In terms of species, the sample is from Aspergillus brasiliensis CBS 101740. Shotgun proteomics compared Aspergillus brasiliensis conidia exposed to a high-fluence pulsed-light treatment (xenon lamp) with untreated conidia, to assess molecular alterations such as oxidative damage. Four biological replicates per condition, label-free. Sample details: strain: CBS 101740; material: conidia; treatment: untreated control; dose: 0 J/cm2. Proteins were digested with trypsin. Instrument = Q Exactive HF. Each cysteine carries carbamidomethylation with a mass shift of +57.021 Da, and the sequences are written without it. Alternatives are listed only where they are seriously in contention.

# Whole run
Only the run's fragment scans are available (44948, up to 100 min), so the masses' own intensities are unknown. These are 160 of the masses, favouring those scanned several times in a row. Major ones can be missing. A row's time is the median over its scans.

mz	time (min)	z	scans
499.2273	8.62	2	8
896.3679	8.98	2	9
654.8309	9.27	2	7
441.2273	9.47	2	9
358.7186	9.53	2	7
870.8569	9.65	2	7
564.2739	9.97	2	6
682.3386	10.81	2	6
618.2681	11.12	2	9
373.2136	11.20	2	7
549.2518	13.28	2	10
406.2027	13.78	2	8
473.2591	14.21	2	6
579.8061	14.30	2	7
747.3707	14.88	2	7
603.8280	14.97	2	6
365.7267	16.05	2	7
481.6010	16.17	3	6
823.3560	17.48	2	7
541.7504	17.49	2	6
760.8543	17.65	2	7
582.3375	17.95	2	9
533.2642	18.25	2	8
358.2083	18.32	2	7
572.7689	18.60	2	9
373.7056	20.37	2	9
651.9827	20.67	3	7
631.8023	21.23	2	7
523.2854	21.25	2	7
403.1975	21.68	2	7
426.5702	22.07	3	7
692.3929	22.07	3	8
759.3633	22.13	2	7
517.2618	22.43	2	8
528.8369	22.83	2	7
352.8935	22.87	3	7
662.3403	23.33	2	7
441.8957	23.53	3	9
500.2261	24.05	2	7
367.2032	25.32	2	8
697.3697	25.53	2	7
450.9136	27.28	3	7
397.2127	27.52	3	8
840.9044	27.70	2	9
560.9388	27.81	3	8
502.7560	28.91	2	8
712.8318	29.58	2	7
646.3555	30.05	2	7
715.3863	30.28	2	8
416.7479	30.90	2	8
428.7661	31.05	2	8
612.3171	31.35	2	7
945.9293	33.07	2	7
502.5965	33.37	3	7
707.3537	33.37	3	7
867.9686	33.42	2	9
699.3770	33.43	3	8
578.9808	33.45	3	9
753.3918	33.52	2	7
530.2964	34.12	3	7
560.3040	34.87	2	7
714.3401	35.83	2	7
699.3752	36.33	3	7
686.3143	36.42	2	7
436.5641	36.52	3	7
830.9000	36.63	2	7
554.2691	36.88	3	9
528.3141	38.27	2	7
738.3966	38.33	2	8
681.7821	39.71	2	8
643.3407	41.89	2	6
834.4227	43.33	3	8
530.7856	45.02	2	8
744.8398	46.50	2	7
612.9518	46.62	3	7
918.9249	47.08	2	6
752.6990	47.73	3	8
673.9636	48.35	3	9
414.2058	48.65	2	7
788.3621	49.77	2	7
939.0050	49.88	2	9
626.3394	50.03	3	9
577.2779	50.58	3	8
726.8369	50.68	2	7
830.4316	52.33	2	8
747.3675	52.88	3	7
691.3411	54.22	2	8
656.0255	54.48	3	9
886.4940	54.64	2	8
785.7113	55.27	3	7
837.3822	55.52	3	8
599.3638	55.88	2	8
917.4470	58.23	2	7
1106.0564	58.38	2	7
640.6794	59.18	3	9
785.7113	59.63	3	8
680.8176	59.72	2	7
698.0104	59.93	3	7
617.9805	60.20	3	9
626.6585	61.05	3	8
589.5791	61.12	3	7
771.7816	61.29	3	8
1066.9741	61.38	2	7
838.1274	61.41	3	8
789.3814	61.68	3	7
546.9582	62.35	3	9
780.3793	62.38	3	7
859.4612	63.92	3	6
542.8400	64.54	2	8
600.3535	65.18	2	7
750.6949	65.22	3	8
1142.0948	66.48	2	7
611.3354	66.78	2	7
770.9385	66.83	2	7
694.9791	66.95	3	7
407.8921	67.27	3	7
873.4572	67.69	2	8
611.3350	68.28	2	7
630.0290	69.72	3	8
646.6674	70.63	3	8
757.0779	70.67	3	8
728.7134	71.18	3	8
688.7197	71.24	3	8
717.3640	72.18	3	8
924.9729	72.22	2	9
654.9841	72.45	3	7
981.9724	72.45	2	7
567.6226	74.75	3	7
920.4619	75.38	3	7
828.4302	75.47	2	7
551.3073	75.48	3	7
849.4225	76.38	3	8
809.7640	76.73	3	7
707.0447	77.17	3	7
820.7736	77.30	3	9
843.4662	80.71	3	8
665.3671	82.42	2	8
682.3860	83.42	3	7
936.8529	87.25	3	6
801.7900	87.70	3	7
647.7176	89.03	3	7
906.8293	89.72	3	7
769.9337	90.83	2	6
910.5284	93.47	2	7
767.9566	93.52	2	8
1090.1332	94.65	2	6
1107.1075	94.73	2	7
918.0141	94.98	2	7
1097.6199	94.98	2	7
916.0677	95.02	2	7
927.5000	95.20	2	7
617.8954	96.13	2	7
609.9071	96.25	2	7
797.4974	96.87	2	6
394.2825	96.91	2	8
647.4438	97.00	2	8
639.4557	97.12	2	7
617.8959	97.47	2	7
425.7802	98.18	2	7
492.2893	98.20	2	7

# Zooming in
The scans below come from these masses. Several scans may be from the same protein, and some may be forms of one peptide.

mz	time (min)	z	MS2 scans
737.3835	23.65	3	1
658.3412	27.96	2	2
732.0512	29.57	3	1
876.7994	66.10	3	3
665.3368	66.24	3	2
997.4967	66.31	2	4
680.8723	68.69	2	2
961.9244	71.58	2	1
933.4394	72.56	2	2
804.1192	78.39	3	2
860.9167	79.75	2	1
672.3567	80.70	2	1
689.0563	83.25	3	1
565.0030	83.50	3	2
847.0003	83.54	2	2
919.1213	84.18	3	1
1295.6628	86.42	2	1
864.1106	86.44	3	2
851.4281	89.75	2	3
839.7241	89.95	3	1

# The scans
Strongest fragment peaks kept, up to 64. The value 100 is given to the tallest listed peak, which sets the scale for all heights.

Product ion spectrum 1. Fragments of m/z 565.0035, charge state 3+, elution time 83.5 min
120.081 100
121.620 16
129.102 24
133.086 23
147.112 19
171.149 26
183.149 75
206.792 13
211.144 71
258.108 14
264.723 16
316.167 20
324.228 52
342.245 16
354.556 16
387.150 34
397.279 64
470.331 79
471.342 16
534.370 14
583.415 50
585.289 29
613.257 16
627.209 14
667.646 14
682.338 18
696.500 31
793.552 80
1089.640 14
First choice: VVQEEPFAPILPLLK (0.99)
Explained peaks: 120.081 = immonium F | 129.102 = y1-18 | 147.112 = y1 | 171.149 = a2 | 183.149 = internal PI-28 | 211.144 = internal PI | 258.108 = internal QE | 316.167 = internal PFA | 324.228 = internal PIL | 387.150 = internal QEE | 397.279 = y7(2+) | 470.331 = y4 | 583.415 = y5 | 585.289 = b5 | 682.338 = b6 | 696.500 = y6 | 793.552 = y7

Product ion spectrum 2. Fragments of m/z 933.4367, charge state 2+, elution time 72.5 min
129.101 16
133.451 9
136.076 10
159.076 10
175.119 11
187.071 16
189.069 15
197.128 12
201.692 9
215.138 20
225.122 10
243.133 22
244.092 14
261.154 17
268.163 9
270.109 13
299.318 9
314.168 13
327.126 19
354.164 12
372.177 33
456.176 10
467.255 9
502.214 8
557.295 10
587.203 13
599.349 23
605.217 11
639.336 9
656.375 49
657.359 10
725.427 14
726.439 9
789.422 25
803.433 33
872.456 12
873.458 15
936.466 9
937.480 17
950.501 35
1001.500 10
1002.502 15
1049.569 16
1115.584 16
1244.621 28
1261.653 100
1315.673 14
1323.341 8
First choice: MGEGTEPDVFFGPLQNK (0.99)
Explained peaks: 129.101 = y1-18 | 159.076 = internal GT | 187.071 = internal GE | 189.069 = b2 | 244.092 = internal GEG | 261.154 = y2 | 268.163 = internal GPL | 587.203 = b6-18 | 599.349 = y5 | 605.217 = b6 | 639.336 = y6-17 | 656.375 = y6 | 803.433 = y7 | 950.501 = y8 | 1049.569 = y9 | 1244.621 = y11-17 | 1261.653 = y11

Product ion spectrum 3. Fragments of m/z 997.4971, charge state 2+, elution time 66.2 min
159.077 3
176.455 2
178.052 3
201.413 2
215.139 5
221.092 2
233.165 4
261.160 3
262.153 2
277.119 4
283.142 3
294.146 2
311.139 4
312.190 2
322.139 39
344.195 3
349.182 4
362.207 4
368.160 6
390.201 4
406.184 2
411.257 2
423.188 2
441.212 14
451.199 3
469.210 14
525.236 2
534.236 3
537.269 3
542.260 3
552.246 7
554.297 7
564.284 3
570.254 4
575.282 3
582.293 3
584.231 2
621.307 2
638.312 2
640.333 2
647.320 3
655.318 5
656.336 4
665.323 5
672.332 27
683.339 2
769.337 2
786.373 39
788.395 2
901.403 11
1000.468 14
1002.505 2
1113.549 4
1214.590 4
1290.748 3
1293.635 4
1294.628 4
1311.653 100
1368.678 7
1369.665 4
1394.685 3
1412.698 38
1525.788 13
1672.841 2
First choice: TGYFITPTIVDNPPESSR (0.99)
Explained peaks: 159.077 = b2 | 215.139 = internal IT | 221.092 = internal GY | 233.165 = internal FI-28 | 261.160 = internal FI | 262.153 = y2 | 283.142 = internal YF-28 | 294.146 = a3 | 311.139 = internal YF | 312.190 = internal ITP | 322.139 = b3 | 344.195 = internal FIT-18 | 349.182 = y3 | 362.207 = internal FIT | 368.160 = internal GYF | 411.257 = internal PTIV | 441.212 = a4 | 451.199 = b4-18 | 469.210 = b4 | 554.297 = a5 | 564.284 = b5-18 | 575.282 = y5 | 582.293 = b5 | 640.333 = internal PTIVDN | 647.320 = y12-18(2+) | 656.336 = y12(2+) | 665.323 = b6-18 | 672.332 = y6 | 683.339 = b6 | 769.337 = y7-17 | 786.373 = y7 | 901.403 = y8 | 1000.468 = y9 | 1113.549 = y10 | 1214.590 = y11 | 1293.635 = y12-18 | 1294.628 = y12-17 | 1311.653 = y12 | 1394.685 = y13-18 | 1412.698 = y13 | 1525.788 = y14 | 1672.841 = y15

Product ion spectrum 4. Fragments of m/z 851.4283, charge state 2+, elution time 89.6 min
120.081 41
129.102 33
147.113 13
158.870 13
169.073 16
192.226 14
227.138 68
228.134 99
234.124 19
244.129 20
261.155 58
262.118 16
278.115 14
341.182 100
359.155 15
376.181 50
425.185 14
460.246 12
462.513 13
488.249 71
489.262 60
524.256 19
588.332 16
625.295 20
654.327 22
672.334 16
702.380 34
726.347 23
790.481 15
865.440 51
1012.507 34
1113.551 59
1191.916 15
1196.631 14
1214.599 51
First choice: [+42.0106]-ALNFTTFYNVIDNK (0.99)
Explained peaks: 120.081 = immonium F | 129.102 = y1-18 | 147.113 = y1 | 227.138 = b2 | 228.134 = internal LN | 234.124 = internal NF-28 | 244.129 = y2-17 | 261.155 = y2 | 262.118 = internal NF | 278.115 = internal YN | 341.182 = b3 | 359.155 = y3-17 | 376.181 = y3 | 488.249 = b4 | 489.262 = y4 | 588.332 = y5 | 672.334 = b6-18 | 702.380 = y6 | 865.440 = y7 | 1012.507 = y8 | 1113.551 = y9 | 1214.599 = y10

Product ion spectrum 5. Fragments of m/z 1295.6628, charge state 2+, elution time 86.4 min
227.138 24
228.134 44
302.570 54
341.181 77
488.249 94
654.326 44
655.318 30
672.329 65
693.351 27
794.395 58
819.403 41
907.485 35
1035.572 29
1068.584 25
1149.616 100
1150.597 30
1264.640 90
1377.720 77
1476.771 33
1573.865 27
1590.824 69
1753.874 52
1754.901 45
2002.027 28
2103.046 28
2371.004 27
Against scan 4, the neutral mass is about 888.47 Da heavier. Shared peaks include scan 4's b2, b3 and b4. Shifted by that mass: scan 4's y1 to 1035.572 (y9 here), y2 to 1149.616 (y10 here), y3 to 1264.640 (y11 here), y4 to 1377.720 (y12 here), y5 to 1476.771 (y13 here).
First choice: [+42.0106]-ALNFTTFYNVIDNKLTSTTQTR (0.99)
Explained peaks: 227.138 = b2 | 228.134 = internal LN | 341.181 = b3 | 488.249 = b4 | 672.329 = b6-18 | 693.351 = y6 | 794.395 = y7 | 819.403 = b7-18 | 907.485 = y8 | 1035.572 = y9 | 1149.616 = y10 | 1264.640 = y11 | 1377.720 = y12 | 1476.771 = y13 | 1590.824 = y14 | 1753.874 = y15 | 2002.027 = y17 | 2103.046 = y18

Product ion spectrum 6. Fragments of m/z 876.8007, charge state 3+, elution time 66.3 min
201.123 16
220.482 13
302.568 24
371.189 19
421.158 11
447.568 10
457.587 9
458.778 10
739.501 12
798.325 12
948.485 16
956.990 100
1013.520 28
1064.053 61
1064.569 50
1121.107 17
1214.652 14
First choice: SLSTITIPETVVND[+14.0157]TDDRQIIQR (0.10) / SLSTITIPETVVNDTD[+14.0157]DRQIIQR (0.10) / SLSTITIPETVVNDTDD[+14.0157]RQIIQR (0.10) / SLSTITIPE[+14.0157]TVVNDTDDRQIIQR (0.05)
Too few site-determining ions to place the modification firmly.
Explained peaks (top candidate): 201.123 = b2 | 371.189 = b4-18 | 948.485 = y16-17(2+) | 956.990 = y16(2+) | 1013.520 = y17(2+) | 1064.053 = y18(2+) | 1214.652 = y21(2+)

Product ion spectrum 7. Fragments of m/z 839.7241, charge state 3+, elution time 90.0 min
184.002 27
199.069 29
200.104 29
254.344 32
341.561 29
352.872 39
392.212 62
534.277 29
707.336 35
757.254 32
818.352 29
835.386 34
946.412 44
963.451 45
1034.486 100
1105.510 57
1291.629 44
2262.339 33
First choice: GTSETFFDVIEWAAQQEWSTGK (0.90)
Explained peaks: 200.104 = internal AQ | 392.212 = y4 | 707.336 = y6 | 818.352 = y7-17 | 835.386 = y7 | 946.412 = y8-17 | 963.451 = y8 | 1034.486 = y9 | 1105.510 = y10 | 1291.629 = y11

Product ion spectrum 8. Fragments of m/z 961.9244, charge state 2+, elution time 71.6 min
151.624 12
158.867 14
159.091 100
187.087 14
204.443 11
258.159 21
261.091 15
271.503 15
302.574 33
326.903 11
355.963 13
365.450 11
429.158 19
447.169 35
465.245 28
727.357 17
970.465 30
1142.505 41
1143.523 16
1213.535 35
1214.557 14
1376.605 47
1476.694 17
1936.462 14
First choice: none found

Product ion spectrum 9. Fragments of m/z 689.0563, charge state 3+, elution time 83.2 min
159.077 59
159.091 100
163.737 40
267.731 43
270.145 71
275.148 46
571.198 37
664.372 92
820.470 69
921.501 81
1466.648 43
First choice: SSLAPIYAAVGITGVGVGLYR isolated at M+1 (0.60)
Explained peaks: 159.077 = internal TG | 270.145 = b3-18 | 664.372 = y6 | 820.470 = y8 | 921.501 = y9

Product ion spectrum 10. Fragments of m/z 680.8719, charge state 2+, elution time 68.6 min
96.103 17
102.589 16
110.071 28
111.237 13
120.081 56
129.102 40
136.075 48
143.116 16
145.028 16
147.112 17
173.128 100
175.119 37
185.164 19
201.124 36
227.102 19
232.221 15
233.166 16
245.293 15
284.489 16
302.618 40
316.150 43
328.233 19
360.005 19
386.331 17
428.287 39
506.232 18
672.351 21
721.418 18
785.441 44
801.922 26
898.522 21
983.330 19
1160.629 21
First choice: TVDFILDEPAIK (0.99)
Explained peaks: 120.081 = immonium F | 129.102 = y1-18 | 147.112 = y1 | 173.128 = a2 | 201.124 = b2 | 227.102 = internal EP | 316.150 = b3 | 428.287 = y4 | 672.351 = y6 | 785.441 = y7 | 898.522 = y8 | 1160.629 = y10

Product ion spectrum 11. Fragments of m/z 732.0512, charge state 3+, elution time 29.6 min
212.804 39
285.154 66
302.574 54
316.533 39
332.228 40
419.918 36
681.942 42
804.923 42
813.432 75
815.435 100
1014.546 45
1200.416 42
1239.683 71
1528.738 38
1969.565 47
First choice: QGVAAAAPMGTPGAAKPGAISSQR (0.60)
Explained peaks: 285.154 = b3 | 804.923 = y17-17(2+) | 813.432 = y17(2+) | 815.435 = y8 | 1239.683 = y13

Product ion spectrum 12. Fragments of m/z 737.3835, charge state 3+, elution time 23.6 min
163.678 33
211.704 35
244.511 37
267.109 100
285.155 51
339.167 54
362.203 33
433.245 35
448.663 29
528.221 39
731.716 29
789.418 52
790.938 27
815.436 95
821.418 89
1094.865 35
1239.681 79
First choice: QGVAAAAPM[+15.9949]GTPGAAKPGAISSQR (0.60)
Explained peaks: 285.155 = b3 | 339.167 = b4-17 | 731.716 = parent-17(3+) | 789.418 = y17-64(2+) | 815.436 = y8 | 821.418 = y17(2+) | 1239.681 = y13

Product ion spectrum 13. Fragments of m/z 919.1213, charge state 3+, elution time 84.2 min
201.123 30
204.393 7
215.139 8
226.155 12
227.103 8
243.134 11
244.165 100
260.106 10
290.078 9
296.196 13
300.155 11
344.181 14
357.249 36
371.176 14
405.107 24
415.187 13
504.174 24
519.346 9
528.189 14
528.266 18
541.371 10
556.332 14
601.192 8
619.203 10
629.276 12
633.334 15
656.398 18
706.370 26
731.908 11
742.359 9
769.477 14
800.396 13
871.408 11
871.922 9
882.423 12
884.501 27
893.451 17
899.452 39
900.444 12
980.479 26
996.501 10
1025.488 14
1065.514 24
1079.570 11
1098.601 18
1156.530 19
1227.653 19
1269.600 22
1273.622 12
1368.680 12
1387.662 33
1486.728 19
First choice: VTLELGGNDPCIVCEDVDIDAIIPK (0.99)
Explained peaks: 201.123 = b2 | 215.139 = internal TL | 226.155 = y2-18 | 243.134 = internal LE | 244.165 = y2 | 260.106 = internal VC | 290.078 = internal CE | 296.196 = b3-18 | 300.155 = internal ELG | 344.181 = internal TLE | 357.249 = y3 | 371.176 = internal PCI | 405.107 = internal CED | 504.174 = internal VCED | 541.371 = y5 | 556.332 = b5 | 656.398 = y6 | 769.477 = y7 | 871.922 = y15-17(2+) | 882.423 = b9-17 | 884.501 = y8 | 899.452 = b9 | 996.501 = b10 | 1098.601 = y10 | 1156.530 = b11 | 1227.653 = y11 | 1269.600 = b12 | 1368.680 = b13 | 1387.662 = y12 | 1486.728 = y13

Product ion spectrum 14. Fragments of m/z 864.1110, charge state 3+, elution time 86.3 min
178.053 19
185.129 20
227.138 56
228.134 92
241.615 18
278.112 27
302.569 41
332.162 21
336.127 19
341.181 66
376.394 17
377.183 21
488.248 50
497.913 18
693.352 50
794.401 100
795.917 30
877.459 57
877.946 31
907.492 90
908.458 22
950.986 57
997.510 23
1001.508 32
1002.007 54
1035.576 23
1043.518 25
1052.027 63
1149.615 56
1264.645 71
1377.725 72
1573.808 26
Same neutral mass as scan 5, in a different charge state and at about the same time. The peaks in common include scan 5's b4, y6, y7, y8, y9, y10, y11 and y12.
First choice: [+42.0106]-ALNFTTFYNVIDNKLTSTTQTR (0.99)
Explained peaks: 227.138 = b2 | 228.134 = internal LN | 278.112 = internal YN | 341.181 = b3 | 377.183 = internal YNV | 488.248 = b4 | 693.352 = y6 | 794.401 = y7 | 795.917 = y14(2+) | 877.459 = y15(2+) | 907.492 = y8 | 950.986 = y16(2+) | 1001.508 = y17(2+) | 1002.007 = y17(2+)+i | 1035.576 = y9 | 1043.518 = b18(2+) | 1052.027 = y18(2+) | 1149.615 = y10 | 1264.645 = y11 | 1377.725 = y12 | 1573.808 = y14-17

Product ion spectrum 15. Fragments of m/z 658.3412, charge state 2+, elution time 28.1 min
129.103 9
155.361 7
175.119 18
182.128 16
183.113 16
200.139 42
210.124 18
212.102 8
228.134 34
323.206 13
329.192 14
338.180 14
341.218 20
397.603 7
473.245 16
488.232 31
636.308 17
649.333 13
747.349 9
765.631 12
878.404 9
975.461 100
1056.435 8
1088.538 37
First choice: QVLPNQYGSPGR (0.99)
Explained peaks: 175.119 = y1 | 200.139 = a2 | 210.124 = b2-18 | 212.102 = internal PN | 228.134 = b2 | 323.206 = b3-18 | 329.192 = y3 | 341.218 = b3 | 473.245 = y5 | 488.232 = y9(2+) | 636.308 = y6 | 649.333 = parent-18(2+) | 878.404 = y8 | 975.461 = y9 | 1088.538 = y10

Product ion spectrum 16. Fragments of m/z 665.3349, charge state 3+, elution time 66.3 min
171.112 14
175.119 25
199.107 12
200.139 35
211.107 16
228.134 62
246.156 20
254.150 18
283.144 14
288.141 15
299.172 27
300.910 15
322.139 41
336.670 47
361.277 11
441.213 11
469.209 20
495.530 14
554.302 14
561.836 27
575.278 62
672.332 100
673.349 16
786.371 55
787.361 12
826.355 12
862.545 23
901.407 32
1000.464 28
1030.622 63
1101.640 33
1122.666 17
The same neutral mass as scan 3, at another charge and at about the same time. The peaks in common include that scan's b3, b4, y5, y6, y7, y8 and y9.
First choice: TGYFITPTIVDNPPESSR (0.90)
Explained peaks: 171.112 = internal TP-28 | 175.119 = y1 | 199.107 = internal TP | 288.141 = y5(2+) | 322.139 = b3 | 336.670 = y6(2+) | 441.213 = a4 | 469.209 = b4 | 575.278 = y5 | 672.332 = y6 | 786.371 = y7 | 901.407 = y8 | 1000.464 = y9

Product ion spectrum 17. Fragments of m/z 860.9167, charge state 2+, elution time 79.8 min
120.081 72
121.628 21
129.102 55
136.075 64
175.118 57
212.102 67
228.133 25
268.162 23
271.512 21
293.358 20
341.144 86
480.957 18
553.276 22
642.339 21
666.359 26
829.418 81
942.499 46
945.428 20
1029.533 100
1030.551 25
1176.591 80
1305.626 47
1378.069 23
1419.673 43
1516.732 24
First choice: GFPNEFSIYLNYTR (0.99)
Explained peaks: 120.081 = immonium F | 136.075 = immonium Y | 175.118 = y1 | 212.102 = internal PN | 228.133 = internal LN | 341.144 = internal PNE | 553.276 = y4 | 666.359 = y5 | 829.418 = y6 | 942.499 = y7 | 1029.533 = y8 | 1176.591 = y9 | 1305.626 = y10 | 1419.673 = y11 | 1516.732 = y12

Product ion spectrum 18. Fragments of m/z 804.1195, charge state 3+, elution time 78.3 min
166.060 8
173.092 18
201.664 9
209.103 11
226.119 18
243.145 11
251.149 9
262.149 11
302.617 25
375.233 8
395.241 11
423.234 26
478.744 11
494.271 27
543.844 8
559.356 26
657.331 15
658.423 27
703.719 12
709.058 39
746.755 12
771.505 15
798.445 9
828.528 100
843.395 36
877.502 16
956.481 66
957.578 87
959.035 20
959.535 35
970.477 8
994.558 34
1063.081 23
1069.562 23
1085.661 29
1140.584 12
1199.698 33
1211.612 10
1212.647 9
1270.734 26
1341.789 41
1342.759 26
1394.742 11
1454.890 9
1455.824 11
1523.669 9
First choice: TAIHAYADLIAANKEGLVALLSR (0.99)
Explained peaks: 173.092 = b2 | 209.103 = internal HA | 243.145 = internal NK | 251.149 = internal IH | 262.149 = y2 | 375.233 = y3 | 395.241 = a4 | 423.234 = b4 | 478.744 = b9(2+) | 494.271 = b5 | 559.356 = y5 | 657.331 = b6 | 658.423 = y6 | 709.058 = y20(3+) | 746.755 = y21(3+) | 771.505 = y7 | 798.445 = parent-17(3+) | 828.528 = y8 | 843.395 = b8 | 877.502 = y17(2+) | 956.481 = b9 | 957.578 = y9 | 959.035 = y18(2+) | 959.535 = y18(2+)+i | 994.558 = y19(2+) | 1063.081 = y20(2+) | 1069.562 = b10 | 1085.661 = y10 | 1140.584 = b11 | 1199.698 = y11 | 1270.734 = y12 | 1341.789 = y13

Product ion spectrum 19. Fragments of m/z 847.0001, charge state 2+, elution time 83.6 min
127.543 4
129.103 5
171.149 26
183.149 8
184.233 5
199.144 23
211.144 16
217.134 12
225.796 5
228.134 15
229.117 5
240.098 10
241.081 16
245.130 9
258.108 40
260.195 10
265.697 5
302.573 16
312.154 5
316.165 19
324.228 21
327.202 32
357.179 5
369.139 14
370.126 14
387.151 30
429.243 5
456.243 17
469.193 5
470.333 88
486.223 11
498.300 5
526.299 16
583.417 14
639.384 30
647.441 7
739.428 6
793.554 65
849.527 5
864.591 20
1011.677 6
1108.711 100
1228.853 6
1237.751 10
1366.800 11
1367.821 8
Same neutral mass as scan 1, at another charge and at about the same time. The peaks in common include that scan's y4, y5 and y7.
First choice: VVQEEPFAPILPLLK (0.99)
Explained peaks: 129.103 = y1-18 | 171.149 = a2 | 183.149 = internal PI-28 | 199.144 = b2 | 211.144 = internal PI | 217.134 = internal PF-28 | 228.134 = internal VQ | 240.098 = internal QE-18 | 245.130 = internal PF | 258.108 = internal QE | 260.195 = y2 | 316.165 = internal PFA | 324.228 = internal PIL | 327.202 = b3 | 357.179 = internal VQE | 369.139 = internal QEE-18 | 387.151 = internal QEE | 456.243 = b4 | 470.333 = y4 | 526.299 = internal PFAPI | 583.417 = y5 | 639.384 = internal PFAPIL | 793.554 = y7 | 864.591 = y8 | 1108.711 = y10 | 1237.751 = y11 | 1366.800 = y12

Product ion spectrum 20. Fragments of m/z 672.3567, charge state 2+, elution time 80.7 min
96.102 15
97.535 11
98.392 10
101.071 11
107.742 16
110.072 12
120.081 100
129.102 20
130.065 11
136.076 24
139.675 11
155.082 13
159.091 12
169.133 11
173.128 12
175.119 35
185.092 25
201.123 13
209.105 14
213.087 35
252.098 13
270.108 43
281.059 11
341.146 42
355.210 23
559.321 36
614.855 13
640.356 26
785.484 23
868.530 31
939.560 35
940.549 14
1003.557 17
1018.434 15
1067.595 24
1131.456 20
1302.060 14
First choice: DPGAAM[+15.9949]ILAELAR (0.90)
Explained peaks: 175.119 = y1 | 185.092 = a2 | 213.087 = b2 | 252.098 = b3-18 | 270.108 = b3 | 341.146 = b4 | 559.321 = y5 | 640.356 = parent-64(2+) | 785.484 = y7 | 868.530 = y8-64 | 939.560 = y9-64 | 1003.557 = y9

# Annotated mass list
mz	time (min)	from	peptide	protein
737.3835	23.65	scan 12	QGVAAAAPM[+15.9949]GTPGAAKPGAISSQR (uncertain)	non-specific serine/threonine protein kinase (A0A1L9UM17), if the peptide is right
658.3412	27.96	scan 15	QVLPNQYGSPGR	Xaa-Pro dipeptidyl-peptidase C-terminal domain-containing protein (A0A1L9UYB3)
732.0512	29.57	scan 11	QGVAAAAPMGTPGAAKPGAISSQR (uncertain)	non-specific serine/threonine protein kinase (A0A1L9UM17), if the peptide is right
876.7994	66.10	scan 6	SLSTITIPETVVND[+14.0157]TDDRQIIQR (only a guess)	aldehyde dehydrogenase (NAD(+)) (A0A1L9UZG1), if the peptide is right
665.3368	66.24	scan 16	TGYFITPTIVDNPPESSR	aldehyde dehydrogenase (NAD(+)) (A0A1L9UZG1)
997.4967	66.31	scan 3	TGYFITPTIVDNPPESSR	aldehyde dehydrogenase (NAD(+)) (A0A1L9UZG1)
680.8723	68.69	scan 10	TVDFILDEPAIK	methylmalonate-semialdehyde dehydrogenase (CoA acylating) (A0A1L9USJ9)
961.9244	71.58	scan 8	no label	-
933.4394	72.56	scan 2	MGEGTEPDVFFGPLQNK	aldehyde dehydrogenase (NAD(+)) (A0A1L9UZG1)
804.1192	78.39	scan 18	TAIHAYADLIAANKEGLVALLSR	aldehyde dehydrogenase (NAD(+)) (A0A1L9UZG1)
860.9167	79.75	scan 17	GFPNEFSIYLNYTR	non-specific serine/threonine protein kinase (A0A1L9UM17)
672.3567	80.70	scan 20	DPGAAM[+15.9949]ILAELAR	methylmalonate-semialdehyde dehydrogenase (CoA acylating) (A0A1L9USJ9)
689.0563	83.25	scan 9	SSLAPIYAAVGITGVGVGLYR isolated at M+1 (uncertain)	NADH-cytochrome b5 reductase (A0A1L9UTK1), if the peptide is right
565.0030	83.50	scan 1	VVQEEPFAPILPLLK	aldehyde dehydrogenase (NAD(+)) (A0A1L9UZG1)
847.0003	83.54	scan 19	VVQEEPFAPILPLLK	aldehyde dehydrogenase (NAD(+)) (A0A1L9UZG1)
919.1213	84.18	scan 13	VTLELGGNDPCIVCEDVDIDAIIPK	aldehyde dehydrogenase (NAD(+)) (A0A1L9UZG1)
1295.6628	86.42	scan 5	[+42.0106]-ALNFTTFYNVIDNKLTSTTQTR	aldehyde dehydrogenase (NAD(+)) (A0A1L9UZG1)
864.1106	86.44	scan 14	[+42.0106]-ALNFTTFYNVIDNKLTSTTQTR	aldehyde dehydrogenase (NAD(+)) (A0A1L9UZG1)
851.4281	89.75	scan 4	[+42.0106]-ALNFTTFYNVIDNK	aldehyde dehydrogenase (NAD(+)) (A0A1L9UZG1)
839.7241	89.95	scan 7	GTSETFFDVIEWAAQQEWSTGK	Xaa-Pro dipeptidyl-peptidase C-terminal domain-containing protein (A0A1L9UYB3)

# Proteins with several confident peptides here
- Scans 1, 2, 3, 4, 5, 13, 14, 16, 18 and 19: 7 peptides of aldehyde dehydrogenase (NAD(+)) (ASPBRDRAFT_50012, A0A1L9UZG1). These scans cover residues 2-23, 69-91, 242-266, 308-324 and 354-386 of its 473 residues. Scan 6 may belong here too.
- Scans 7 and 15: 2 peptides of Xaa-Pro dipeptidyl-peptidase C-terminal domain-containing protein (ASPBRDRAFT_39116, A0A1L9UYB3). These scans cover residues 125-146 and 205-216 of its 582 residues.
- Scans 10 and 20: 2 peptides of methylmalonate-semialdehyde dehydrogenase (CoA acylating) (ASPBRDRAFT_39874, A0A1L9USJ9). These scans cover residues 278-290 and 308-319 of its 600 residues.